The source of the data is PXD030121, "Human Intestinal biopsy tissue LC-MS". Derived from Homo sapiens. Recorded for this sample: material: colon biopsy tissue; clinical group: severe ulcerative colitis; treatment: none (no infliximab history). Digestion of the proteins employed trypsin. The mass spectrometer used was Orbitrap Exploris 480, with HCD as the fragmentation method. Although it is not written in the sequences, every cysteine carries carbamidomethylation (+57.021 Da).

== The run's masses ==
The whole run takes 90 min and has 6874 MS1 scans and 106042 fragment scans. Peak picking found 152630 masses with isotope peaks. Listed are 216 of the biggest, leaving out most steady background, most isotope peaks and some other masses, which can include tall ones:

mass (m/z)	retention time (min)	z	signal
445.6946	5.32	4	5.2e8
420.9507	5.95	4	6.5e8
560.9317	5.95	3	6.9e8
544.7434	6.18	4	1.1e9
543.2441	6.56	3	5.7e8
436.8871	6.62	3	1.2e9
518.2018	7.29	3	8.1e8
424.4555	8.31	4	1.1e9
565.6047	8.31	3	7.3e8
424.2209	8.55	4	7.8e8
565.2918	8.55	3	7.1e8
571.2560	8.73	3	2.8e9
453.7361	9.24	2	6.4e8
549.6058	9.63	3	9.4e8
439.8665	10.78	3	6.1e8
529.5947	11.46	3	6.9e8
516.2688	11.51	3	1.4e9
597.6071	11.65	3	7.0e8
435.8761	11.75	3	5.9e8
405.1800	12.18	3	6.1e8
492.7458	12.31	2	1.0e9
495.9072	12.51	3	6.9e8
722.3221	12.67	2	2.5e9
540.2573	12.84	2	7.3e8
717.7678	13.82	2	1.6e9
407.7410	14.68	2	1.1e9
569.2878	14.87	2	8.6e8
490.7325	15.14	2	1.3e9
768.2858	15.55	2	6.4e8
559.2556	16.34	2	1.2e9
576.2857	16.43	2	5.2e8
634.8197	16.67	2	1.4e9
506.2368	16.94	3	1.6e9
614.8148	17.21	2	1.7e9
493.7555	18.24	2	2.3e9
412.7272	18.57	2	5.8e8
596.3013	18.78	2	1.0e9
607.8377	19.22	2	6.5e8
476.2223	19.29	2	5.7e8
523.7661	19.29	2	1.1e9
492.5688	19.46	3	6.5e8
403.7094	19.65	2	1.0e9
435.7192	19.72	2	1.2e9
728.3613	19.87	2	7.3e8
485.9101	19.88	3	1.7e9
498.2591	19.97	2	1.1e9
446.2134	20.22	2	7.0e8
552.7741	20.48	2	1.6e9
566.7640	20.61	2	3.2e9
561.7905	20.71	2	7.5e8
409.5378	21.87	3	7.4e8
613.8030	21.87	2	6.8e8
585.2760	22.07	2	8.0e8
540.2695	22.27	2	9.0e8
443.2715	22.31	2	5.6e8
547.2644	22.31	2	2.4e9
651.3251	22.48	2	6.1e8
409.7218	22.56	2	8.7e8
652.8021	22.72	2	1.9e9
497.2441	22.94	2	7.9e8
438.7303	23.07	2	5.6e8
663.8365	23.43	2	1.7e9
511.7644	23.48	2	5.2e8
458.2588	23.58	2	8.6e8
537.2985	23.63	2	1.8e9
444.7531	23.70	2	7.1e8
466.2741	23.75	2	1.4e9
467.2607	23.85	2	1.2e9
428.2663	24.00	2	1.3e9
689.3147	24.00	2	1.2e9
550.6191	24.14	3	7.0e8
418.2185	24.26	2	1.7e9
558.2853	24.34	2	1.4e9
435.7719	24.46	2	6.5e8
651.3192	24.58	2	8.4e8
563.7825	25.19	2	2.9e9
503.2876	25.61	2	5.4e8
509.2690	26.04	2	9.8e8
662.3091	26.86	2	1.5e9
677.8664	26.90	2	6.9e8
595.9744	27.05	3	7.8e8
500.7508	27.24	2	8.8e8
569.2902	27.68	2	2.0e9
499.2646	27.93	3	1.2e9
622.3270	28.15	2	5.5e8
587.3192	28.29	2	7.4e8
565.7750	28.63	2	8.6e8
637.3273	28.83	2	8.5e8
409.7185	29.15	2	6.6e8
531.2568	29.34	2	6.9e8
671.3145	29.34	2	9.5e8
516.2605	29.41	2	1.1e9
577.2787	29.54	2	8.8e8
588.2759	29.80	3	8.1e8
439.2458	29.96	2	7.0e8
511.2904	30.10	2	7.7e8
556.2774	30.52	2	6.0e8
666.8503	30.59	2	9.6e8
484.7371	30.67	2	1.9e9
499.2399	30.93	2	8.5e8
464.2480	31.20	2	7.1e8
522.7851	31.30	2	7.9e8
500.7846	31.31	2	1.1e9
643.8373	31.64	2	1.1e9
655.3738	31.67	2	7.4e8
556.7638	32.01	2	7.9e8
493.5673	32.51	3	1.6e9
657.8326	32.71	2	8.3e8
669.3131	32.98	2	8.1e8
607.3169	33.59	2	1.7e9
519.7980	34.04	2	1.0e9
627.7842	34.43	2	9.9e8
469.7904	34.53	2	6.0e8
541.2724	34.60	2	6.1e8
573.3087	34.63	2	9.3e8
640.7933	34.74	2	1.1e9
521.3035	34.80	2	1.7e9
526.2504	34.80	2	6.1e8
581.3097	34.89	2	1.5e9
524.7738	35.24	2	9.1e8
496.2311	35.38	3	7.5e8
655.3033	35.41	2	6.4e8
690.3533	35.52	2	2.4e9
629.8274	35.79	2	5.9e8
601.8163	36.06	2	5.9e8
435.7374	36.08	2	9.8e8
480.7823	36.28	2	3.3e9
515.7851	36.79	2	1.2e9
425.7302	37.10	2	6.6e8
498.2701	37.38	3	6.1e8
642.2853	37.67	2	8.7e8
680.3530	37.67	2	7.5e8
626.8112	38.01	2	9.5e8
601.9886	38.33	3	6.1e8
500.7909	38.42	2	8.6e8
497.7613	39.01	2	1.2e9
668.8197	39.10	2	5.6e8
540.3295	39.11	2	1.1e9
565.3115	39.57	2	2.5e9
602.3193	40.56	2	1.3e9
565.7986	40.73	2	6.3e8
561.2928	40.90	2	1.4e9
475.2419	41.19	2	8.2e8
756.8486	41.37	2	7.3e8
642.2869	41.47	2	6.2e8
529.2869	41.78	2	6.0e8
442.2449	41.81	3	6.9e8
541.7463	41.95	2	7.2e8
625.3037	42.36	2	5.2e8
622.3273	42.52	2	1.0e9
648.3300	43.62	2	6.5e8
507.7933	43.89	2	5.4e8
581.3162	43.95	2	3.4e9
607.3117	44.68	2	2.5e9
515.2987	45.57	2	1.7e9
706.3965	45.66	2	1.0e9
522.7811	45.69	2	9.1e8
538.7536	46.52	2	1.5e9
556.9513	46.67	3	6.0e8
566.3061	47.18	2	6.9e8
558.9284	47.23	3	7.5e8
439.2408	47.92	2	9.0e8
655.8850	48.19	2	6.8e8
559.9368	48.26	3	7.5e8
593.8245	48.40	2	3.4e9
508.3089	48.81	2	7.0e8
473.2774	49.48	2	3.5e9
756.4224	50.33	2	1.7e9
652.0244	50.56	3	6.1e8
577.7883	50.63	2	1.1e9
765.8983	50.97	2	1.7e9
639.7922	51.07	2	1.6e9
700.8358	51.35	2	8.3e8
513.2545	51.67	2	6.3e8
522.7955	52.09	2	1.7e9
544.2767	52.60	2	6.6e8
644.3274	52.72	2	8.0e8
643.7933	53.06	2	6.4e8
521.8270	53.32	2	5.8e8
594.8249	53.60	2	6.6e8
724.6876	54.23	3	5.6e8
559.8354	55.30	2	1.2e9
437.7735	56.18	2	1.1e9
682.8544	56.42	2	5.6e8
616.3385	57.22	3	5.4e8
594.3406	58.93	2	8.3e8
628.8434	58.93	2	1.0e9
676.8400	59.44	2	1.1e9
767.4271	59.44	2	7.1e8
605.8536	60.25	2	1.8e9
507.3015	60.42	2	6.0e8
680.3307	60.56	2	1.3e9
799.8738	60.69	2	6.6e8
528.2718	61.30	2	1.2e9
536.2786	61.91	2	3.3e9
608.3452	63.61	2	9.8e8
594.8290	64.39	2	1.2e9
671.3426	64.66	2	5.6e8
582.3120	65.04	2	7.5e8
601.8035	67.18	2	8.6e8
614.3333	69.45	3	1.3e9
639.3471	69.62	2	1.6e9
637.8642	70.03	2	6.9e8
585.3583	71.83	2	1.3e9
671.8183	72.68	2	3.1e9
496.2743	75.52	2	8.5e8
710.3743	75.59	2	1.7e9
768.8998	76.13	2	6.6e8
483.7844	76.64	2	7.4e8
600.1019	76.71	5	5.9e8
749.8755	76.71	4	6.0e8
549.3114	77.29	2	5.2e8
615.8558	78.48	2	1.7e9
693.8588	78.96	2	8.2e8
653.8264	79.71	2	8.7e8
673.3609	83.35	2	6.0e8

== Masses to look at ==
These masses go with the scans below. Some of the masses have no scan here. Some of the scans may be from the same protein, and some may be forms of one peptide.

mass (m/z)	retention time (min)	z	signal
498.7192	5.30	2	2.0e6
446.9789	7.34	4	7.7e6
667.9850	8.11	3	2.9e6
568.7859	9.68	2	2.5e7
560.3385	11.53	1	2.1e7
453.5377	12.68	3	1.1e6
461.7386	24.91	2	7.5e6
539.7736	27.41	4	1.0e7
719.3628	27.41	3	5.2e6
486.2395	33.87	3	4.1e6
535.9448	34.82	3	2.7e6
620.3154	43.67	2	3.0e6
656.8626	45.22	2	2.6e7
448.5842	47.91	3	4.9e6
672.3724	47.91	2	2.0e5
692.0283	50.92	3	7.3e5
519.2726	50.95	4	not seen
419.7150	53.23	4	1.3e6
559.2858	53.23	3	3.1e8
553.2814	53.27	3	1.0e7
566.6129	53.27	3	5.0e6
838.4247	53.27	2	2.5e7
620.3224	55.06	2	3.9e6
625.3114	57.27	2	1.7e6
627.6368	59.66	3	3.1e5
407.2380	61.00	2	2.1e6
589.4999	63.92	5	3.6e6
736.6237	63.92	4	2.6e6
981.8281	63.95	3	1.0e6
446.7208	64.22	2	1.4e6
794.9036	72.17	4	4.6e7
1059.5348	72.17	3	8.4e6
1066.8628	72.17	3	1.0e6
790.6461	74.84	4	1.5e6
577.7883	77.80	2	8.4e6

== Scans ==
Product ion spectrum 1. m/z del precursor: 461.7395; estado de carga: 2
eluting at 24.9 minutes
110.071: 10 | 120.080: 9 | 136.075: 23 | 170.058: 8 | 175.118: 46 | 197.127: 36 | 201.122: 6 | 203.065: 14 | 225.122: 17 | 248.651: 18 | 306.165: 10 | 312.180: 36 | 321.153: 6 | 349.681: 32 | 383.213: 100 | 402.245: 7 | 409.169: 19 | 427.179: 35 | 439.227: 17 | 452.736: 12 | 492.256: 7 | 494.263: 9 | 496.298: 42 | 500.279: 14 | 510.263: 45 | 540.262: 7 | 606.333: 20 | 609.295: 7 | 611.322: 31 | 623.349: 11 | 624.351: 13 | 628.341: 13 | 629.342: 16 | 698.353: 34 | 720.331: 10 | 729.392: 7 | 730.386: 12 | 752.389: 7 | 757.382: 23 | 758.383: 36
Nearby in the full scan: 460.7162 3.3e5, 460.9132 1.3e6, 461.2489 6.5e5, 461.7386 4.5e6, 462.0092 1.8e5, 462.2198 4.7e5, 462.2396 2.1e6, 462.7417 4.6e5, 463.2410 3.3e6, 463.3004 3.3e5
Peak identities: no assignments
Match: not identified

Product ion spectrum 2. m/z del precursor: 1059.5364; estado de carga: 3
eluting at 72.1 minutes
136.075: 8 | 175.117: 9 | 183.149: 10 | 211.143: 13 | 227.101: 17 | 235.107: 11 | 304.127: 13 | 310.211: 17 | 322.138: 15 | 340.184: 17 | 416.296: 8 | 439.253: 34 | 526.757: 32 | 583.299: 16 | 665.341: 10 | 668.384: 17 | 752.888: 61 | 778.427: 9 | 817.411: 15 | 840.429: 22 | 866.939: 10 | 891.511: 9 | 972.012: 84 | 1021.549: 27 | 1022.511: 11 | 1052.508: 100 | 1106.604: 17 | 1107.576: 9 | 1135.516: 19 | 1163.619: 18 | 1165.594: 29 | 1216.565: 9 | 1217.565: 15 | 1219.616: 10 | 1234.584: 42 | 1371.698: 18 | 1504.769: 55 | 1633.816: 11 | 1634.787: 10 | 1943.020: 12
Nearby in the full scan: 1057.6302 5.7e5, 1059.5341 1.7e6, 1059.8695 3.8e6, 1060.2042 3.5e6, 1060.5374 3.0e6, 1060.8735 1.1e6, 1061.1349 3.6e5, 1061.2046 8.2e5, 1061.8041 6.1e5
Peak identities: y1 (175.117), y3 (416.296), y5 (668.384), y7 (840.429), y9 (1052.508), y9^2+ (526.757), y10 (1165.594), y10^2+ (583.299), y13 (1504.769), y13^2+ (752.888), y14 (1633.816), y14^2+ (817.411), y15^2+ (866.939), y17 (1943.020), y17^2+ (972.012), y18^2+ (1021.549), y20^2+ (1106.604), y21^2+ (1163.619), y24^2+ (1371.698), b2 (235.107), b3 (322.138), b10 (1135.516), b11 (1234.584), b3-H2O (304.127), b11-H2O (1216.565), b11-NH3 (1217.565), int. PI-CO (183.149), int. PI (211.143), int. EP (227.101), int. IVP (310.211), int. PEI (340.184), int. PIVE (439.253), imm(Y) (136.075)
Match: YASICQQNGIVPIVEPEILPDGDHDLKR (99%)
Protein: Fructose-bisphosphate aldolase A (ALDOA, P04075) (or a close relative)

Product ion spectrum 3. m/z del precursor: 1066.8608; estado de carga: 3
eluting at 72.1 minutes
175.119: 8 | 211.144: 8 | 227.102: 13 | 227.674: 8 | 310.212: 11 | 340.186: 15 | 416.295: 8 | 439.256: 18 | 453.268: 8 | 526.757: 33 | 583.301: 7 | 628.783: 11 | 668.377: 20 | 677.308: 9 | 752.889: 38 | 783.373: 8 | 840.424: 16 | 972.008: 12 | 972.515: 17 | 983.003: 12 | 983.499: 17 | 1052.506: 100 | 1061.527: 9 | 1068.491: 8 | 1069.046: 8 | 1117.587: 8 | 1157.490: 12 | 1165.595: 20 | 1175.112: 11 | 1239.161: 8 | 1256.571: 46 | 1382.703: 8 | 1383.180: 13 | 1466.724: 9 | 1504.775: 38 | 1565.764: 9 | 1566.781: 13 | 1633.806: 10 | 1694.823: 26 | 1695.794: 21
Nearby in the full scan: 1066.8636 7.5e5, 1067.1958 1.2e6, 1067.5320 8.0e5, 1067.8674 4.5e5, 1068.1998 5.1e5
Peak identities: no assignments
Match: not identified

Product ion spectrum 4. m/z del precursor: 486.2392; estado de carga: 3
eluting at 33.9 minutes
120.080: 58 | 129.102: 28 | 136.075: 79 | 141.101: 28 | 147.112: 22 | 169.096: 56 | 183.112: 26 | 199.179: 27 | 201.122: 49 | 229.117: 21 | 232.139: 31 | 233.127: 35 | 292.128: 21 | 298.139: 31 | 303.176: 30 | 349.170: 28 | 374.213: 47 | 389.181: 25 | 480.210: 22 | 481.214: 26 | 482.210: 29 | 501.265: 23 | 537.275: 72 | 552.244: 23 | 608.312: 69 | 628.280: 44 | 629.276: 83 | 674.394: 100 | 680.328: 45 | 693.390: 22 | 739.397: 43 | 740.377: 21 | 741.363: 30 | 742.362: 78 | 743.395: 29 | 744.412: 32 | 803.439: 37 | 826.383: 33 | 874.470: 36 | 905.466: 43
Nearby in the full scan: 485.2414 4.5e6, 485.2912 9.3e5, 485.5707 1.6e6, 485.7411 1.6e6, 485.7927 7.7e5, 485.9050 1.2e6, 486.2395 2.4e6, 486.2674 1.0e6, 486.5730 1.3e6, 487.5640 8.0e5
Peak identities: y1 (147.112), y8 (905.466), y11^2+ (680.328), b3 (389.181), b4 (552.244), y1-H2O (129.102), a2 (233.127), imm(Y) (136.075)
Match: PYQYPALTPEQK with a sodium ion in place of a proton (+21.982 Da) (unlocalised) (30%)
Protein: Fructose-bisphosphate aldolase A (ALDOA, P04075), if the peptide is right

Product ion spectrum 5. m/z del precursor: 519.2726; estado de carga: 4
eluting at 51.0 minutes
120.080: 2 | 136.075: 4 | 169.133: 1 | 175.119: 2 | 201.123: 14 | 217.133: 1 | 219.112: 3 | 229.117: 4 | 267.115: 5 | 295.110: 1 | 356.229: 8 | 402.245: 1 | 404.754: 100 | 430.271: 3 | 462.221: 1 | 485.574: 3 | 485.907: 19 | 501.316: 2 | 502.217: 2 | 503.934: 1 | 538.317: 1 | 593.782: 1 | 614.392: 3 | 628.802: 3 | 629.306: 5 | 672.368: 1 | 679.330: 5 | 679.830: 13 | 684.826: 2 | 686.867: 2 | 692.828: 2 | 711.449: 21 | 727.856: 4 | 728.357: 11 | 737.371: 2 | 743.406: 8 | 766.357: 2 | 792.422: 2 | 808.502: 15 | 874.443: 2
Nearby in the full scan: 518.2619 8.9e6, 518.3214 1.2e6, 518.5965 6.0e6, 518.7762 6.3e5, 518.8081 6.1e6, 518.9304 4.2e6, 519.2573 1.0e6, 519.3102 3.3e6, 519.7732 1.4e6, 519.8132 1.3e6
Peak identities: y1 (175.119), y4 (430.271), y12^2+ (686.867), y13^3+ (503.934), b12^2+ (692.828), b12^3+ (462.221), b13^2+ (766.357), imm(F) (120.080)
Match: AGHWIHADRPQDFIAAIR (70%)
Protein: sn-1-specific diacylglycerol lipase ABHD11 (ABHD11, Q8NFV4), if the peptide is right

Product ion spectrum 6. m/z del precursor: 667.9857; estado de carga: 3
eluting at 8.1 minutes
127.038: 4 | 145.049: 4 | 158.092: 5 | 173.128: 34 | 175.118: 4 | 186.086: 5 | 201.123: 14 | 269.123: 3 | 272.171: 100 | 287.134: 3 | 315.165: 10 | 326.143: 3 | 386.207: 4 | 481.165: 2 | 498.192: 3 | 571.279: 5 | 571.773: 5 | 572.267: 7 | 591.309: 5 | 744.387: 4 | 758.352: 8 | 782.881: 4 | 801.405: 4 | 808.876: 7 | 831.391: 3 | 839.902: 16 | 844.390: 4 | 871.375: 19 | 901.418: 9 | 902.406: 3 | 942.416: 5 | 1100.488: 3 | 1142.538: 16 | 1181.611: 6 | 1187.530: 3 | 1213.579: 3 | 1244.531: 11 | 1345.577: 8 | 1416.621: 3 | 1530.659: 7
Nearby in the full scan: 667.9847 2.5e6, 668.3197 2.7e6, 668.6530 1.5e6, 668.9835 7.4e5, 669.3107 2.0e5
Peak identities: y1 (175.118), y2 (272.171), y5 (571.279), y11 (1142.538), y11^2+ (571.773), y12 (1213.579), y16^2+ (758.352), y17^2+ (808.876), y18^2+ (844.390), y19^2+ (901.418), b2 (201.123), b3 (315.165), y1-NH3 (158.092), a2 (173.128), int. NA (186.086), int. NAT-H2O (269.123), int. NAT (287.134), int. PGSSDK (572.267)
Match: TVNATGSSAAPGSSDKPSDPR (90%)
Protein: Zinc finger CCCH domain-containing protein 4 (ZC3H4, Q9UPT8)

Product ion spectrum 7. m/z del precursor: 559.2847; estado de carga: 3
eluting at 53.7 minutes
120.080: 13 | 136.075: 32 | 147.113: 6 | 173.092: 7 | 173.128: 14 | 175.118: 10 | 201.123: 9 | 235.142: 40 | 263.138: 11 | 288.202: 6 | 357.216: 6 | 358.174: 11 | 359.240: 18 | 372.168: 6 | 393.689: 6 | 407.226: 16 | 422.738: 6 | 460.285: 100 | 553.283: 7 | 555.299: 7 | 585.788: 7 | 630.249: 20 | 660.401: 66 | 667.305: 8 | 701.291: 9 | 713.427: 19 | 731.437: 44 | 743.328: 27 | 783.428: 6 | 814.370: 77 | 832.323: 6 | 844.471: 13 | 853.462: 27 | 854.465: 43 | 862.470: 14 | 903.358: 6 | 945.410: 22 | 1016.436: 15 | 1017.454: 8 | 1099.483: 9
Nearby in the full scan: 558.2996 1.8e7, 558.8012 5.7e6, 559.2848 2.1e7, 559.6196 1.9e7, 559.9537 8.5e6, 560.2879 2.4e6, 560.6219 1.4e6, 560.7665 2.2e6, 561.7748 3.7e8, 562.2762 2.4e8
Peak identities: y1 (175.118), y2 (288.202), y3 (359.240), y4 (460.285), y6 (660.401), y7 (731.437), y8 (862.470), b3 (372.168), b5 (630.249), b6 (743.328), b7 (814.370), b8 (945.410), y7-H2O (713.427), y7-H2O^2+ (357.216), y8-H2O (844.471), y8-H2O^2+ (422.738), b10-H2O (1099.483), p-H2O^3+ (553.283), int. AT (173.092), int. TV-CO (173.128), int. TV (201.123), imm(F) (120.080)
Match: FSHEEIAMATVTALR (99%)
Protein: Fructose-bisphosphate aldolase A (ALDOA, P04075)

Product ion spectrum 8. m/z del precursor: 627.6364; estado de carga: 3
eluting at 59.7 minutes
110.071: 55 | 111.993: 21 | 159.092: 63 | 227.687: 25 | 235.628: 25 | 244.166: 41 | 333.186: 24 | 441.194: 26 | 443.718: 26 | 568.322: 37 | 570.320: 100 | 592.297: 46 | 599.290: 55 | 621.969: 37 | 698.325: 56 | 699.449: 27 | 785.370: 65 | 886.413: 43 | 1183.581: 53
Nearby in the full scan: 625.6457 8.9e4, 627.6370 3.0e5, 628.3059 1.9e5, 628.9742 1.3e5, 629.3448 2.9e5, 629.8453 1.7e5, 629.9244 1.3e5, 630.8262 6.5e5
Peak identities: y3 (333.186), y4^2+ (235.628), y5 (599.290), y6 (785.370), y7 (886.413), y7^2+ (443.718), y10 (1183.581), y10^2+ (592.297), b6 (698.325), p-NH3^3+ (621.969), imm(H) (110.071), imm(W) (159.092)
Match: N(deam)GQFHIPSITWEHTGR (85%)
Protein: Leukocyte immunoglobulin-like receptor subfamily B member 2 (LILRB2, Q8N423)

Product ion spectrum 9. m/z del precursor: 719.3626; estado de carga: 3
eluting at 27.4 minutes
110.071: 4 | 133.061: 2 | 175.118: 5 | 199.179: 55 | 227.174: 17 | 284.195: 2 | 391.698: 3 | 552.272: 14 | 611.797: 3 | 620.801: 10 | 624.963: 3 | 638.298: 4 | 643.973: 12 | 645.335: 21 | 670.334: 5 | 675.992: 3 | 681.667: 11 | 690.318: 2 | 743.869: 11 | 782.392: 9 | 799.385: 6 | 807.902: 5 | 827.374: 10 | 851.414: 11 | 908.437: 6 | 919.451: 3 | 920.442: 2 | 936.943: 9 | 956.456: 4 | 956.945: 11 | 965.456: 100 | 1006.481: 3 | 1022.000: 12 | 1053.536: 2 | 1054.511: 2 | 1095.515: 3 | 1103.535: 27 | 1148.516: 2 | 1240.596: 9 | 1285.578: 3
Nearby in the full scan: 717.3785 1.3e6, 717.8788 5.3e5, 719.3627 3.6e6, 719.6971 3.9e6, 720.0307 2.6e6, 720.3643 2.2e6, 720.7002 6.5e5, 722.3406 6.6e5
Peak identities: y1 (175.118), y5 (645.335), y6 (782.392), y6^2+ (391.698), y7 (919.451), y8 (1006.481), y9 (1103.535), y9^2+ (552.272), y10 (1240.596), y10^2+ (620.801), y11^2+ (670.334), y12^2+ (743.869), y13^2+ (807.902), y14^2+ (851.414), y15^2+ (908.437), y16^2+ (936.943), y16^3+ (624.963), y17^2+ (965.456), y17^3+ (643.973), y18^2+ (1022.000), y18^3+ (681.667), b2 (227.174), b3 (284.195), b10 (1053.536), y10-H2O^2+ (611.797), y13-NH3^2+ (799.385), y17-H2O^2+ (956.456), y17-NH3^2+ (956.945), a2 (199.179), imm(H) (110.071)
Match: LLGGNSQFVHPSHHPEIMR (99%)
Protein: sn-1-specific diacylglycerol lipase ABHD11 (ABHD11, Q8NFV4)

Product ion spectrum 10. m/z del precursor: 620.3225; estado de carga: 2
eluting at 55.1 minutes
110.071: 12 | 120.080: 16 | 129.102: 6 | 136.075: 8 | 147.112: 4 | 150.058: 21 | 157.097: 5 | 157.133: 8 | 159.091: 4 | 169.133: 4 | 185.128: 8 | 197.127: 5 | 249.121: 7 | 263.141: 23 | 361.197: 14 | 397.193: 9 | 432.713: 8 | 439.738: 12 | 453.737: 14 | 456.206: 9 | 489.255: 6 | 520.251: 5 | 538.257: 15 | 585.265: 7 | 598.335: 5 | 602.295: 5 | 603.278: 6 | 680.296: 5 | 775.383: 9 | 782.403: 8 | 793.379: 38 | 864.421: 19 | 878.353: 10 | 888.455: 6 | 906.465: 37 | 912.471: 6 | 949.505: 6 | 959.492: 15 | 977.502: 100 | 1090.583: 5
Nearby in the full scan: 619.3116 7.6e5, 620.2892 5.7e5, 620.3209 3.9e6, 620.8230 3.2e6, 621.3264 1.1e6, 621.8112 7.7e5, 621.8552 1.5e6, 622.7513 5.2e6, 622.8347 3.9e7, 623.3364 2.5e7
Peak identities: y1 (150.058), y2 (263.141), b5 (538.257), b8 (793.379), b8^2+ (397.193), b9 (906.465), b9^2+ (453.737), b10 (977.502), b10^2+ (489.255), b11 (1090.583), b5-H2O (520.251), b9-H2O (888.455), b10-H2O (959.492), a10 (949.505), int. AL-CO (157.133), int. AL (185.128), imm(H) (110.071)
Match: IGEHTPSALAIM (85%)
Protein: Fructose-bisphosphate aldolase A (ALDOA, P04075)

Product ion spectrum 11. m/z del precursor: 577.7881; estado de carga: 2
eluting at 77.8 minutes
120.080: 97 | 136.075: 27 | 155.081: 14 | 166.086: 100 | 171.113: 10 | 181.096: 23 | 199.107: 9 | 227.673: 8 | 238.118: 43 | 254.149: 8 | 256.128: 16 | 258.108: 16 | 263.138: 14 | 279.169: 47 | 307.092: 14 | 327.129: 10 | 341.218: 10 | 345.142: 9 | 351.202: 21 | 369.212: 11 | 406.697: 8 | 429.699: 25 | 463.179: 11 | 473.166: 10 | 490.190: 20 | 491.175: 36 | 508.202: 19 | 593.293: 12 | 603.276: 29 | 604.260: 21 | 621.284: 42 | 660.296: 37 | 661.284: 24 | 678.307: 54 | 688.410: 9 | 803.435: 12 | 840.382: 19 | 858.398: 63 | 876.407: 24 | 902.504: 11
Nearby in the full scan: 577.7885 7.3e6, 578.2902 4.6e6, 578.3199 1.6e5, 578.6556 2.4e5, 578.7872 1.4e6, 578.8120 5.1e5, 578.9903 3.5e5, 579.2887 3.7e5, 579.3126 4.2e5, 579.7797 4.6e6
Peak identities: y1 (166.086), y2 (279.169), b2 (258.108), b3 (345.142), b4 (508.202), b5 (621.284), b6 (678.307), b8 (876.407), b3-H2O (327.129), b4-H2O (490.190), b4-NH3 (491.175), b5-H2O (603.276), b5-NH3 (604.260), b6-H2O (660.296), b6-NH3 (661.284), b8-H2O (858.398), a5 (593.293), int. GP (155.081), int. LG (171.113), int. PT-H2O (181.096), int. PT (199.107), int. GPT-H2O (238.118), int. GPT (256.128), int. LGPT (369.212), imm(F) (120.080), imm(Y) (136.075)
Match: QESYLGPTLF (99%)
Protein: sn-1-specific diacylglycerol lipase ABHD11 (ABHD11, Q8NFV4)

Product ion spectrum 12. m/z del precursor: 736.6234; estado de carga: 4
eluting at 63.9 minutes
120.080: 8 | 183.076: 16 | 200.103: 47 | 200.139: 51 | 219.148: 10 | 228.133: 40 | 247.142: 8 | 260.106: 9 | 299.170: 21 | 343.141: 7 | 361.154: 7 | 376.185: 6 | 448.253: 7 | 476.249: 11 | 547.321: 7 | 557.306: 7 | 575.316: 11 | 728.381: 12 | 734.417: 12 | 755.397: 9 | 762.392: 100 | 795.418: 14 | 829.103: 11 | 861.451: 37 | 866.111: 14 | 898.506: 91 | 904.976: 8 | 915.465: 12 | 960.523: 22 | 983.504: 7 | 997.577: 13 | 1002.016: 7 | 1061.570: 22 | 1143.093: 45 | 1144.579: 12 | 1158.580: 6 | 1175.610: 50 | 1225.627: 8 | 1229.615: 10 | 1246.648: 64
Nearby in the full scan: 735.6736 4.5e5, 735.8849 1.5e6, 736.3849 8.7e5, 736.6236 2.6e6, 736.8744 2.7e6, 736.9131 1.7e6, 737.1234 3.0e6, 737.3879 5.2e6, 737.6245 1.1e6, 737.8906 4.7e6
Peak identities: y13^2+ (755.397), y15^2+ (904.976), y17^2+ (1002.016), y20^2+ (1143.093), y20^3+ (762.392), y21^3+ (795.418), y22^3+ (829.103), y24^3+ (915.465), b2 (200.103), b2-NH3 (183.076), int. MQT-H2O (343.141), int. MQT (361.154), int. DFI (376.185), imm(F) (120.080)
Match: AQMQTVPNAGHWIHADRPQDFIAAIR (90%)
Protein: sn-1-specific diacylglycerol lipase ABHD11 (ABHD11, Q8NFV4)
Further peaks fit a co-eluting peptide: NLANTVTEEILEK/2 at m/z 737.39, with b2 (228.133), b3 (299.170), y7 (861.451), y8 (960.523), y9 (1061.570), y10 (1175.610), y11 (1246.648)

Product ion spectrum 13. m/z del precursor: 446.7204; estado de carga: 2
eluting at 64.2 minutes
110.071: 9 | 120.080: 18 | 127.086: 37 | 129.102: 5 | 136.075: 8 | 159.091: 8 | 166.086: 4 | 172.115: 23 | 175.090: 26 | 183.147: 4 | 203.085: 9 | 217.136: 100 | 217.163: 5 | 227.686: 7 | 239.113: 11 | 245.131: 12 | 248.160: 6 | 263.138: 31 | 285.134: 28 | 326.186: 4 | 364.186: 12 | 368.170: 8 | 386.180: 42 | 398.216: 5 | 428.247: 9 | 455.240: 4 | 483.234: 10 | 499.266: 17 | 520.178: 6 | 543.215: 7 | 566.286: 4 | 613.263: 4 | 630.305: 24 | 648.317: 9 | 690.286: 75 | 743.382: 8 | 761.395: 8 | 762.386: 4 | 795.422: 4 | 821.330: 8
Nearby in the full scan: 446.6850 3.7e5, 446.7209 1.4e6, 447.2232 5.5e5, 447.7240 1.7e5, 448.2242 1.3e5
Peak identities: y1 (166.086), y2 (263.138), b2 (239.113), b3 (386.180), b4 (499.266), b5 (630.305), b6^2+ (364.186), b3-H2O (368.170), int. HFL (398.216), imm(H) (110.071), imm(F) (120.080)
Match: THFLMPF (95%)
Protein: Presequence protease, mitochondrial (PITRM1, Q5JRX3)

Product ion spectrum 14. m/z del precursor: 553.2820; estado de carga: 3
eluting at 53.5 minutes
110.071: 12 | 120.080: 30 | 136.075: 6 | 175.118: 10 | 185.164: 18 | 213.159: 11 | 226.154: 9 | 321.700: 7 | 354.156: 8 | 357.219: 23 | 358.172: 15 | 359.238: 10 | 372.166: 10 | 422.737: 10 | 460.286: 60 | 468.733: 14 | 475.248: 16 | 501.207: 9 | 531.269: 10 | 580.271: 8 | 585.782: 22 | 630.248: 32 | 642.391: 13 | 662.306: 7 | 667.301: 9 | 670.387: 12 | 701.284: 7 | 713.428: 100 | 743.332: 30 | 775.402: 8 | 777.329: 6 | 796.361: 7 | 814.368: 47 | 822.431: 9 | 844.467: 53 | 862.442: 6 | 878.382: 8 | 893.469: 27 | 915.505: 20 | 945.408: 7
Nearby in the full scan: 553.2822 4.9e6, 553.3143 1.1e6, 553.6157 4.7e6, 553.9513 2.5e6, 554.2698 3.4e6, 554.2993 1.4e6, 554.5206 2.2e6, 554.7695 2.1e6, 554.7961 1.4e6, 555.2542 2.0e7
Compared with scan 7, this peptide measures about 18.01 Da lighter. Shared peaks include scan 7's b3, b5, b6, b7, b8, y1, y3 and y4. Moved by the same mass: that scan's y6 to 642.391, y7 to 713.428, y8 to 844.467.
Peak identities: y1 (175.118), y3 (359.238), y4 (460.286), y6 (642.391), y6^2+ (321.700), y7 (713.428), y7^2+ (357.219), y8 (844.467), y8^2+ (422.737), y9 (915.505), y13^3+ (475.248), b3 (372.166), b4 (501.207), b5 (630.248), b6 (743.332), b7 (814.368), b8 (945.408), b3-H2O (354.156), b7-H2O (796.361), imm(H) (110.071), imm(F) (120.080)
Match: FSHEEIAMAT(-h2o)VTALR (85%)
Protein: Fructose-bisphosphate aldolase A (ALDOA, P04075)

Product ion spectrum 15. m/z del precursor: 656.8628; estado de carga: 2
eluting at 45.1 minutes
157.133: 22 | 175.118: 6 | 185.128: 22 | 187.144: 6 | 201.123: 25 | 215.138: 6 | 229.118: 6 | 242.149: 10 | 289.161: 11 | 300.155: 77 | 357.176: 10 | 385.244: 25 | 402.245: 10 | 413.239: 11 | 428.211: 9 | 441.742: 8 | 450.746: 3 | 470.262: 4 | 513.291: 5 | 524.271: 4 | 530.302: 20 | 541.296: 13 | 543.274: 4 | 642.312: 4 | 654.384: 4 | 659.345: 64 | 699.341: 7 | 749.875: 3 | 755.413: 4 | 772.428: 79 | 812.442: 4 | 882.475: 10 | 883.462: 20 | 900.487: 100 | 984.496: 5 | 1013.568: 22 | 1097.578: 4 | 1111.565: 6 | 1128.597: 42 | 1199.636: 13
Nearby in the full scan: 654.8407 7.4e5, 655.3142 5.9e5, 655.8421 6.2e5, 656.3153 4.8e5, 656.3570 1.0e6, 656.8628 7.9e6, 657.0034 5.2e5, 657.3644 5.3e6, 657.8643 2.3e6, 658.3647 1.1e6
Peak identities: y1 (175.118), y2 (289.161), y3 (402.245), y4 (530.302), y5 (659.345), y6 (772.428), y7 (900.487), y7^2+ (450.746), y8 (1013.568), y9 (1128.597), y10 (1199.636), b2 (185.128), b3 (300.155), b4 (413.239), b5 (541.296), b6 (654.384), y5-NH3 (642.312), y7-H2O (882.475), y7-NH3 (883.462), y7-H2O^2+ (441.742), y9-NH3 (1111.565), b5-NH3 (524.271), a2 (157.133), a4 (385.244), int. DI-CO (201.123), int. DI (229.118), int. IQ (242.149), int. DIQ (357.176), int. ADIQ (428.211), int. DIQI (470.262)
Match: LADIQIEQLNR (99%)
Protein: Prefoldin subunit 1 (PFDN1, O60925)

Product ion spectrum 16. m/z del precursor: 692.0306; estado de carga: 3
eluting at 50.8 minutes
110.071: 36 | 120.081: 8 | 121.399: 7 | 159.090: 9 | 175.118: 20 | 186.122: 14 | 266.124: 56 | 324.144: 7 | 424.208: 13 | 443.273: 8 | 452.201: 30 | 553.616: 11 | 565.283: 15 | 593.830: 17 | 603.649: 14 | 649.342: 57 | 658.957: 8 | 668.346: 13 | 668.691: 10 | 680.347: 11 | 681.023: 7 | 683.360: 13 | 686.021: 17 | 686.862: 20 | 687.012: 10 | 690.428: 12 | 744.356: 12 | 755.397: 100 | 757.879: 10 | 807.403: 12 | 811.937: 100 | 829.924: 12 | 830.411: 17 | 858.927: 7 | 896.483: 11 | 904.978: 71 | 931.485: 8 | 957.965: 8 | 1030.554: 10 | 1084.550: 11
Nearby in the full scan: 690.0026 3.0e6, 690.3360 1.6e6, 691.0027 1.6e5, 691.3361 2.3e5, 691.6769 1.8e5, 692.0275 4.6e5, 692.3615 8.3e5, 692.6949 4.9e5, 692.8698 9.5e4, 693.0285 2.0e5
Peak identities: y1 (175.118), y6 (690.428), y9 (1030.554), y10^2+ (593.830), y12^2+ (686.862), y13^2+ (755.397), y14^2+ (811.937), y15^2+ (904.978), y15^3+ (603.649), y16^3+ (649.342), y17^3+ (668.346), b3 (266.124), b4 (452.201), b5 (565.283), a4 (424.208), p-H2O^3+ (686.021), int. HW (324.144), imm(H) (110.071), imm(F) (120.081), imm(W) (159.090)
Match: AGHWIHADRPQDFIAAIR (90%)
Protein: sn-1-specific diacylglycerol lipase ABHD11 (ABHD11, Q8NFV4)

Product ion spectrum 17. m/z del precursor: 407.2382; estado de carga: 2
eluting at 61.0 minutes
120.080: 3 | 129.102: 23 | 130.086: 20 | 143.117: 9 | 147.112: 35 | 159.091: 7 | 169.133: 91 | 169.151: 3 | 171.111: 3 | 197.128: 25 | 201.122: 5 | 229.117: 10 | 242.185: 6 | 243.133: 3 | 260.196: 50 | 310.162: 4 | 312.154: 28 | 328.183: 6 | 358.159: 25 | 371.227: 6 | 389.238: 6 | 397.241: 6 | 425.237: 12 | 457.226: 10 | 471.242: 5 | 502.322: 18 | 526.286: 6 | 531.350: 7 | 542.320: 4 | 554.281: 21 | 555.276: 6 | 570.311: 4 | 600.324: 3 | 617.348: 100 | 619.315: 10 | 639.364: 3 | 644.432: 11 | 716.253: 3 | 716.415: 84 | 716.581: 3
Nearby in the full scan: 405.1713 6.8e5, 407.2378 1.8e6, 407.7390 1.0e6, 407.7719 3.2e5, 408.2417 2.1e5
Peak identities: y1 (147.112), y2 (260.196), y3 (389.238), y4 (502.322), y5 (617.348), y6 (716.415), b2 (197.128), b3 (312.154), b4 (425.237), b5 (554.281), y1-H2O (129.102), y1-NH3 (130.086), y2-H2O (242.185), y3-H2O (371.227), y5-NH3 (600.324), a2 (169.133), a4 (397.241), a5 (526.286), int. DL-CO (201.122), int. DL (229.117), int. LE (243.133), int. VDL (328.183), int. DLE (358.159), int. VDLE (457.226), int. DLEL (471.242)
Match: PVDLELK (99%)
Protein: Prefoldin subunit 1 (PFDN1, O60925)

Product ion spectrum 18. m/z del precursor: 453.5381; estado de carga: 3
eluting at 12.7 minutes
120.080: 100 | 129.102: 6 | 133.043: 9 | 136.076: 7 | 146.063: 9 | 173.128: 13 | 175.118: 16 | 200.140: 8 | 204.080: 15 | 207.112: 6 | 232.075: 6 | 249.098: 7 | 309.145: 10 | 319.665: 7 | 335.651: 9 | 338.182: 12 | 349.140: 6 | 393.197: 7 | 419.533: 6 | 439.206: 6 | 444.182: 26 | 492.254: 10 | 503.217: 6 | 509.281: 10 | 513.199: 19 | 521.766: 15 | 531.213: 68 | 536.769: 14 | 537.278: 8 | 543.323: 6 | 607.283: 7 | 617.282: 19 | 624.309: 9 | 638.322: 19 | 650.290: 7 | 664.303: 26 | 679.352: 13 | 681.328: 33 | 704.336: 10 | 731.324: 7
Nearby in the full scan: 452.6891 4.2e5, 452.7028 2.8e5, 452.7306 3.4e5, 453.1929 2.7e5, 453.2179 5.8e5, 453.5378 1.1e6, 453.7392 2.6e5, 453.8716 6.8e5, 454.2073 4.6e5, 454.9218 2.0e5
Peak identities: y1 (175.118), y2 (338.182), y3 (509.281), y4 (624.309), y5 (681.328), b4 (444.182), b5 (531.213), y3-NH3 (492.254), y4-NH3 (607.283), y5-NH3 (664.303), b5-H2O (513.199), a5 (503.217), imm(F) (120.080), imm(Y) (136.076)
Match: RGDDSFGDK(carb)YR (90%)
Protein: Eukaryotic translation initiation factor 4B (EIF4B, P23588)

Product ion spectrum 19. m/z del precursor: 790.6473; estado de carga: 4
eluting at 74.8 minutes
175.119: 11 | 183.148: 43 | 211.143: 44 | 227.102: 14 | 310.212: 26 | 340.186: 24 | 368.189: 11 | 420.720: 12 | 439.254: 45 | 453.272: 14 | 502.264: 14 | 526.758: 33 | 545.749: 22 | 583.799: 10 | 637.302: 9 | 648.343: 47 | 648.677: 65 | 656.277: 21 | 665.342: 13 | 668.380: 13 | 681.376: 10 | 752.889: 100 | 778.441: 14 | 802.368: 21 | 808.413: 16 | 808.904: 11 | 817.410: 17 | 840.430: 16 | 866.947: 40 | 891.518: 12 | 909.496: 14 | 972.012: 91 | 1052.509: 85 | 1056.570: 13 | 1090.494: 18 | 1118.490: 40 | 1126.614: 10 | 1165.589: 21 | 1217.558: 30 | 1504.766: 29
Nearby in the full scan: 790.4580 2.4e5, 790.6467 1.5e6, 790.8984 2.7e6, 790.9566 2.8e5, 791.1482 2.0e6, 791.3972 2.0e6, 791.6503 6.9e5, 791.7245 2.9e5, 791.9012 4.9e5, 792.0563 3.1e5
Peak identities: y1 (175.119), y5 (668.380), y7 (840.430), y7^2+ (420.720), y9 (1052.509), y9^2+ (526.758), y10 (1165.589), y13 (1504.766), y13^2+ (752.889), y13^3+ (502.264), y14^2+ (817.410), y15^2+ (866.947), y17^2+ (972.012), y17^3+ (648.343), b10 (1118.490), b11 (1217.558), y14-NH3^2+ (808.904), a10 (1090.494), int. PI-CO (183.148), int. PI (211.143), int. EP (227.102), int. IVP (310.212), int. PEI (340.186), int. PIVE (439.254), int. PEIL (453.272), y17^3+ M+1 (648.677)
Match: YASICQQN(-nh3)GIVPIVEPEILPDGDHDLKR (15%); else YASICQ(-nh3)QNGIVPIVEPEILPDGDHDLKR (10%); else YASICQQ(-nh3)NGIVPIVEPEILPDGDHDLKR (10%)
Protein: Fructose-bisphosphate aldolase A (ALDOA, P04075) (or a close relative), if the peptide is right

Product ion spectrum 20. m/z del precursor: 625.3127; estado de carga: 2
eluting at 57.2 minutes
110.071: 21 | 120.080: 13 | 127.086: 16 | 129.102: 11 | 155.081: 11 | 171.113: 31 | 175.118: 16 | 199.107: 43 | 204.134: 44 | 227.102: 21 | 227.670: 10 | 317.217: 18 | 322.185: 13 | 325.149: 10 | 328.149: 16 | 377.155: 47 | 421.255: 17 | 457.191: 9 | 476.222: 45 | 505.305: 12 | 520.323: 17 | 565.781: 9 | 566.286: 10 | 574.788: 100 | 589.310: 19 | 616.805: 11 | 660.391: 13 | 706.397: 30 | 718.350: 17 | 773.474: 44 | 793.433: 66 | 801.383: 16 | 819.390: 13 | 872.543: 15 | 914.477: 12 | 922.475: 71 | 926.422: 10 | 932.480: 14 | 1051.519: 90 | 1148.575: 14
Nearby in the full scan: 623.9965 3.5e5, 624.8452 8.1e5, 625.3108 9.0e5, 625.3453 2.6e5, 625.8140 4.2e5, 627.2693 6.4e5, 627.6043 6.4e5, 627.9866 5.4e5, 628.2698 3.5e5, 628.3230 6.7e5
Peak identities: y1 (175.118), y2 (322.185), y3 (421.255), y4 (520.323), y5 (706.397), y6 (793.433), y7 (922.475), y8 (1051.519), y9 (1148.575), y9^2+ (574.788), b2 (199.107), b3 (328.149), b4 (457.191), y9-H2O^2+ (565.781), a2 (171.113), p-NH3^2+ (616.805), int. PE (227.102), imm(F) (120.080), y9-H2O^2+ M+1 (566.286)
Match: TPEESWVVFR (99%)
Protein: Sorting nexin-16 (SNX16, P57768)

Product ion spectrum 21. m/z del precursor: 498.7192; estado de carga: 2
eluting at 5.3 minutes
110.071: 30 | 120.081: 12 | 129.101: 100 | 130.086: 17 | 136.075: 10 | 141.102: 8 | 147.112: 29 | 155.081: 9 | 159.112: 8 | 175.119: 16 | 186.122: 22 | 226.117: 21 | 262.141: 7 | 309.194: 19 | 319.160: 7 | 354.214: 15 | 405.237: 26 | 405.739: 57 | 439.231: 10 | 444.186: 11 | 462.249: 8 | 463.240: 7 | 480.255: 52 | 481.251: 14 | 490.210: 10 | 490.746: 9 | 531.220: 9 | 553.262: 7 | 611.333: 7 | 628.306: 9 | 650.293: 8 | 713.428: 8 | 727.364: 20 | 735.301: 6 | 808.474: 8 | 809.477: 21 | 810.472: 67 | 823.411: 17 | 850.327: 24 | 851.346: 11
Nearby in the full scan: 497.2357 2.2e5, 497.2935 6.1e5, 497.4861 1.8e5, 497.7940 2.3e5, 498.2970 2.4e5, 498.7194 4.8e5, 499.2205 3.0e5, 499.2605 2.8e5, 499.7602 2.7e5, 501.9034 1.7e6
Against scan 18, the neutral mass is about 362.17 Da lighter. Recurring here: scan 18's b4 and b5. Moved by the same mass: scan 18's y3 to 147.112 (y1 here), y4 to 262.141 (y2 here), y5 to 319.160 (y3 here).
Peak identities: y1 (147.112), y2 (262.141), y3 (319.160), y5 (553.262), b4 (444.186), b5 (531.220), b7 (735.301), b8 (850.327), y1-H2O (129.101), y1-NH3 (130.086), p-NH3^2+ (490.210), imm(F) (120.081)
Match: RGDDSFGDK (99%)
Protein: Eukaryotic translation initiation factor 4B (EIF4B, P23588)

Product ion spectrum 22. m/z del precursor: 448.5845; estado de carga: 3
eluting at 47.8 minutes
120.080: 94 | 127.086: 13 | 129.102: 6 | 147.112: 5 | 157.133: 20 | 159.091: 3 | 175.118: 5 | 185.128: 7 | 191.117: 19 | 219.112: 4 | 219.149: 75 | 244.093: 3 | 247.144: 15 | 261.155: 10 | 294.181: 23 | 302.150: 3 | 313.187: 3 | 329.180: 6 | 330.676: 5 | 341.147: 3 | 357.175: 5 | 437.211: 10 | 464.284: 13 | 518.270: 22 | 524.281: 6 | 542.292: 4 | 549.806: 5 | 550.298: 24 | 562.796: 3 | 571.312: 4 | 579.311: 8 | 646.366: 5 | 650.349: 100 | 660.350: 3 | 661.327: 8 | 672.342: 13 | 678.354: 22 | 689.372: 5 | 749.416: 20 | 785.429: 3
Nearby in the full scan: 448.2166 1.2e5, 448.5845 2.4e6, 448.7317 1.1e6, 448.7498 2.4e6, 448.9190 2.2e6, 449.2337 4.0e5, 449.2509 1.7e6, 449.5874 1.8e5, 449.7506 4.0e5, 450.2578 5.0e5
Peak identities: y1 (147.112), y3 (261.155), y5 (518.270), y6 (689.372), b2 (185.128), b3 (313.187), b6 (542.292), y1-H2O (129.102), y6-NH3 (672.342), y7-NH3 (785.429), y11-H2O^2+ (571.312), b6-H2O (524.281), a2 (157.133), imm(W) (159.091)
Match: ALQASALK(carb)AWGGK (90%)
Protein: Fructose-bisphosphate aldolase A (ALDOA, P04075)

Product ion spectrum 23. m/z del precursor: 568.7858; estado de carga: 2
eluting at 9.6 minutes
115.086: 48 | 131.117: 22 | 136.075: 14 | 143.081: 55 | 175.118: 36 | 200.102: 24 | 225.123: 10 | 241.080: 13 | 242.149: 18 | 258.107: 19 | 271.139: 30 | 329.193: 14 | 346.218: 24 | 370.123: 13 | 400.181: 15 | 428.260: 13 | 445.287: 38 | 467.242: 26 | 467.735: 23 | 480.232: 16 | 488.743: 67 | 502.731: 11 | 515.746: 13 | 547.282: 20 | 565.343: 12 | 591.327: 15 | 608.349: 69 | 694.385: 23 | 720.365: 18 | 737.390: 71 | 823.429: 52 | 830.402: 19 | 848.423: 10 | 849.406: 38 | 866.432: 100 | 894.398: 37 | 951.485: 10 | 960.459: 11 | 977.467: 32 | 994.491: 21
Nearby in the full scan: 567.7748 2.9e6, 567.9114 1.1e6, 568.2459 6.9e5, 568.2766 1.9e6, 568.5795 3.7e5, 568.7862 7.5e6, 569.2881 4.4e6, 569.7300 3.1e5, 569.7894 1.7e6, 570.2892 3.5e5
Peak identities: y1 (175.118), y2 (346.218), y3 (445.287), y4 (608.349), y5 (737.390), y6 (866.432), y7 (994.491), b2 (143.081), b3 (271.139), b4 (400.181), y2-NH3 (329.193), y3-NH3 (428.260), y4-NH3 (591.327), y5-NH3 (720.365), y6-H2O (848.423), y6-NH3 (849.406), y7-NH3 (977.467), y7-H2O^2+ (488.743), a2 (115.086), int. AQ (200.102), int. QE (258.107), imm(Y) (136.075)
Match: AAQEEYVK(carb)R (90%)
Protein: Fructose-bisphosphate aldolase A (ALDOA, P04075)

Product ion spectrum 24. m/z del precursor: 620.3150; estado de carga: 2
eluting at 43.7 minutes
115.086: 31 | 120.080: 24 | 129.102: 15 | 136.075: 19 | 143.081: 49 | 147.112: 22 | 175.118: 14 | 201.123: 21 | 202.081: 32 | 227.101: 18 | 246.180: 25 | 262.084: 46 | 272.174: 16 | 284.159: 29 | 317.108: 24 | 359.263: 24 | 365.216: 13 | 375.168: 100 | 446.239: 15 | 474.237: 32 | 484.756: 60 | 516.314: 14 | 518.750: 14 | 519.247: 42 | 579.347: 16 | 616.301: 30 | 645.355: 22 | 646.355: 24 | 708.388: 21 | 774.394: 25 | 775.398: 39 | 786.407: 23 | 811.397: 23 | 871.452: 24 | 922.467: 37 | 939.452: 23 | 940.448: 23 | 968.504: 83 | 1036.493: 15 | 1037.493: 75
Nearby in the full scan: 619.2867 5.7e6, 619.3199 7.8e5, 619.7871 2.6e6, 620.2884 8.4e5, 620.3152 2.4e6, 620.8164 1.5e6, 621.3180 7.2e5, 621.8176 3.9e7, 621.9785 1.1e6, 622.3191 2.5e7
Peak identities: y1 (175.118), y4 (519.247), y5 (616.301), y8 (939.452), b3-NH3 (284.159), y8 M+1 (940.448)
Match: KATEPPPSQER (90%)
Protein: Leukocyte immunoglobulin-like receptor subfamily B member 2 (LILRB2, Q8N423)
Further peaks fit a co-eluting peptide: SNDFEELVER/2 at m/z 619.29, with b2 (202.081), b3 (317.108), y4 (516.314), y5 (645.355), y6 (774.394), y8 (1036.493)

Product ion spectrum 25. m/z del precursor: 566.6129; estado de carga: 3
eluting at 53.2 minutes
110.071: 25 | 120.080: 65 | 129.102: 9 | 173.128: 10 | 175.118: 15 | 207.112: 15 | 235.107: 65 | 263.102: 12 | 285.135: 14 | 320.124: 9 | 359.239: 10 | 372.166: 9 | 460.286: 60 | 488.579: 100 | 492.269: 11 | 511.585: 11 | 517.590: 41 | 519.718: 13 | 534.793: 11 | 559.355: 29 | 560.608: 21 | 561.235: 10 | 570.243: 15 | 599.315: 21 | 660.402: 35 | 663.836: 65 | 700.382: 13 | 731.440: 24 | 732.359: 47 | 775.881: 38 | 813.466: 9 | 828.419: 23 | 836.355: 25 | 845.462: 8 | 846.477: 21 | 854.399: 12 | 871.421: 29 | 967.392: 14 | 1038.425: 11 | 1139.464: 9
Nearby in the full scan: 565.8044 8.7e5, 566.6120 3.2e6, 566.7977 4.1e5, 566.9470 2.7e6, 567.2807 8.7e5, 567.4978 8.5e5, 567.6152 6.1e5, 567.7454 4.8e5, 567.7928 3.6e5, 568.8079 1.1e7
Against scan 7, this peptide measures about 21.98 Da heavier. The peaks in common include scan 7's b3, y1, y3, y4, y6 and y7. Moved by the same mass: that scan's b7 to 836.355, b8 to 967.392.
Peak identities: y1 (175.118), y3 (359.239), y4 (460.286), y5 (559.355), y6 (660.402), y7 (731.440), y11^2+ (599.315), y12^2+ (663.836), y13^2+ (732.359), y13^3+ (488.579), y14^2+ (775.881), y14^3+ (517.590), b2 (235.107), b3 (372.166), b7 (836.355), b8 (967.392), b9 (1038.425), b9^2+ (519.718), b10^2+ (570.243), b10-H2O^2+ (561.235), a2 (207.112), p-H2O^3+ (560.608), imm(H) (110.071), imm(F) (120.080)
Match: FSHEEIAMATVTALR and a sodium ion in place of a proton (+21.982 Da), position not fixed by the fragments (90%)
Protein: Fructose-bisphosphate aldolase A (ALDOA, P04075)

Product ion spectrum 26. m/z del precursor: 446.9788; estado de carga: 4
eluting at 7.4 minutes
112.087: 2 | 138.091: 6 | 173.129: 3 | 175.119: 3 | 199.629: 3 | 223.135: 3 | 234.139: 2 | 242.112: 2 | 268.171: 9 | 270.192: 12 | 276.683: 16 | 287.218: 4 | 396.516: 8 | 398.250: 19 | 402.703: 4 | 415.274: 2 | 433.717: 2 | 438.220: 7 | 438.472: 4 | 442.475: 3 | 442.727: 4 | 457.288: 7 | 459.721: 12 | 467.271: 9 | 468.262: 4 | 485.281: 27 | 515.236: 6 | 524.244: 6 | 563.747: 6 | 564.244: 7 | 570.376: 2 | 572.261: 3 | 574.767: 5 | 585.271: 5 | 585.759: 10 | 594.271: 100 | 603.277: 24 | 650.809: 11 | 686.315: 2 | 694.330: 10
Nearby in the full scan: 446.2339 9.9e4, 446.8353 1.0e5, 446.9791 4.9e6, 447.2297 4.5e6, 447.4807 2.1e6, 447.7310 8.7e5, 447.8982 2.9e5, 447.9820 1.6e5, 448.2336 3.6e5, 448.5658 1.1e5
Peak identities: y1 (175.119), y3^2+ (223.135), y6^2+ (402.703), y7^2+ (459.721), y8^2+ (524.244), y10^2+ (594.271), y10^3+ (396.516), y11^2+ (650.809), y12^2+ (694.330), b2 (270.192), b3 (398.250), b3^2+ (199.629), b4 (485.281), y5-NH3 (686.315), y8-H2O^2+ (515.236), y10-H2O^2+ (585.271), y10-NH3^2+ (585.759), b4-H2O (467.271), b4-H2O^2+ (234.139), a4 (457.288), p-H2O^4+ (442.475), p-NH3^4+ (442.727), imm(R-NH3) (112.087)
Match: RLQSIGT(-h2o)ENTEENRR (35%); else RLQS(-h2o)IGTENTEENRR (25%); else RLQSIGTE(-h2o)NTEENRR (15%)
Protein: Fructose-bisphosphate aldolase A (ALDOA, P04075), if the peptide is right

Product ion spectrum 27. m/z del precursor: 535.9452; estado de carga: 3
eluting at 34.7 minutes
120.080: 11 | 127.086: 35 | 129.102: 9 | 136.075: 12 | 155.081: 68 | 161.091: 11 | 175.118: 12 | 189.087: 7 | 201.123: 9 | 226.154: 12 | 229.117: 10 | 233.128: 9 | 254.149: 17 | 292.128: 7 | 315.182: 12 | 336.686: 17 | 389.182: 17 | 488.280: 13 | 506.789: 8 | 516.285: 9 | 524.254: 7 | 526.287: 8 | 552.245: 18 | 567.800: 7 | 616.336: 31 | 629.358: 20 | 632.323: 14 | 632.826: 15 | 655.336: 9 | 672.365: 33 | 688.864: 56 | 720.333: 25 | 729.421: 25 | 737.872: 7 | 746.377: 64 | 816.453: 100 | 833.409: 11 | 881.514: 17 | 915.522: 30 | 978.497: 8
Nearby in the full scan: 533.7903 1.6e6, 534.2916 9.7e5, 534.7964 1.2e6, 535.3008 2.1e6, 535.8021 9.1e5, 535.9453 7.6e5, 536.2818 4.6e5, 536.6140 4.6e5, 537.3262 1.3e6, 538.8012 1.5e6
Peak identities: y5 (672.365), y5^2+ (336.686), b3 (389.182), b4 (552.245), b6 (720.333), b7 (833.409), y1-H2O (129.102), y5-NH3 (655.336), y12-NH3^2+ (746.377), a2 (233.128), imm(Y) (136.075)
Match: PYQYPALTPEQK(carb)K (30%); else PYQYPALTPEQKK(carb) (10%)
Protein: Fructose-bisphosphate aldolase A (ALDOA, P04075), if the peptide is right

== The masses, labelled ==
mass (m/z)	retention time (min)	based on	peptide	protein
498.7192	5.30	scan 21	RGDDSFGDK	EIF4B
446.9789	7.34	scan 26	RLQSIGT(-h2o)ENTEENRR (only a guess)	ALDOA, if the peptide is right
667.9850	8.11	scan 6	TVNATGSSAAPGSSDKPSDPR	ZC3H4
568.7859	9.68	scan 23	AAQEEYVK(carb)R	ALDOA
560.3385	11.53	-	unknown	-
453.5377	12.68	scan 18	RGDDSFGDK(carb)YR	EIF4B
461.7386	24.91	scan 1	unknown	-
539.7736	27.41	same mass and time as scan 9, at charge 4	LLGGNSQFVHPSHHPEIMR	ABHD11
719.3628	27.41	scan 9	LLGGNSQFVHPSHHPEIMR	ABHD11
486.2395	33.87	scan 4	PYQYPALTPEQK and a sodium ion in place of a proton (+21.982 Da), position not fixed by the fragments (only a guess)	ALDOA, if the peptide is right
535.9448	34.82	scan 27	PYQYPALTPEQK(carb)K (only a guess)	ALDOA, if the peptide is right
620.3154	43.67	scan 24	KATEPPPSQER	LILRB2
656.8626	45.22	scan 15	LADIQIEQLNR	PFDN1
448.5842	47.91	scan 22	ALQASALK(carb)AWGGK	ALDOA
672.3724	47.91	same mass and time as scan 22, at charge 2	ALQASALK(carb)AWGGK	ALDOA
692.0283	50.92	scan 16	AGHWIHADRPQDFIAAIR	ABHD11
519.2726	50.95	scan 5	AGHWIHADRPQDFIAAIR (uncertain)	ABHD11, if the peptide is right
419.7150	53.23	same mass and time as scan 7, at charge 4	FSHEEIAMATVTALR	ALDOA
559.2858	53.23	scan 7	FSHEEIAMATVTALR	ALDOA
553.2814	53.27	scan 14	FSHEEIAMAT(-h2o)VTALR	ALDOA
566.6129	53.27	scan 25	FSHEEIAMATVTALR, carrying a sodium ion in place of a proton (+21.982 Da) at an undetermined site	ALDOA
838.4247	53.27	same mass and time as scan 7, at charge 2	FSHEEIAMATVTALR	ALDOA
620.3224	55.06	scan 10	IGEHTPSALAIM	ALDOA
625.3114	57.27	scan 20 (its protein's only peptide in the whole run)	TPEESWVVFR	SNX16 (rests on one peptide)
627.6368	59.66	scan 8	N(deam)GQFHIPSITWEHTGR	LILRB2
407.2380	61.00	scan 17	PVDLELK	PFDN1
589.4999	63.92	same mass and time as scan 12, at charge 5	AQMQTVPNAGHWIHADRPQDFIAAIR	ABHD11
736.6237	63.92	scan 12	AQMQTVPNAGHWIHADRPQDFIAAIR	ABHD11
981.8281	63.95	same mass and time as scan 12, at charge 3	AQMQTVPNAGHWIHADRPQDFIAAIR	ABHD11
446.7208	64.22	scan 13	THFLMPF	PITRM1
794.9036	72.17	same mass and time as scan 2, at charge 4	YASICQQNGIVPIVEPEILPDGDHDLKR	ALDOA (or a close relative)
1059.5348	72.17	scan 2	YASICQQNGIVPIVEPEILPDGDHDLKR	ALDOA (or a close relative)
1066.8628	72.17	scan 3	unknown	-
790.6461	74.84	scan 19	YASICQQN(-nh3)GIVPIVEPEILPDGDHDLKR (only a guess)	ALDOA (or a close relative), if the peptide is right
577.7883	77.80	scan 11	QESYLGPTLF	ABHD11

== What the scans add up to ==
- Scans 2, 7, 10, 14, 22, 23 and 25: 5 peptides of Fructose-bisphosphate aldolase A (ALDOA, P04075). These scans cover residues 154-165, 174-201, 244-258, 305-317 and 323-331 of its 364 residues. 1 of the peptides could also come from a close relative. Scans 4, 19, 26 and 27 may belong here too.
- Scans 8 and 24: 2 peptides of Leukocyte immunoglobulin-like receptor subfamily B member 2 (LILRB2, Q8N423). These scans cover residues 80-95 and 572-582 of its 597 residues.
- Scans 9, 11, 12 and 16: 4 peptides of sn-1-specific diacylglycerol lipase ABHD11 (ABHD11, Q8NFV4). These scans cover residues 244-272 and 277-302 of its 306 residues. Scan 5 may belong here too.
- Scans 15 and 17: 2 peptides of Prefoldin subunit 1 (PFDN1, O60925). These scans cover residues 4-10 and 29-39 of its 122 residues.
- Scans 18 and 21: 2 peptides of Eukaryotic translation initiation factor 4B (EIF4B, P23588). These scans cover residues 215-225 of its 611 residues.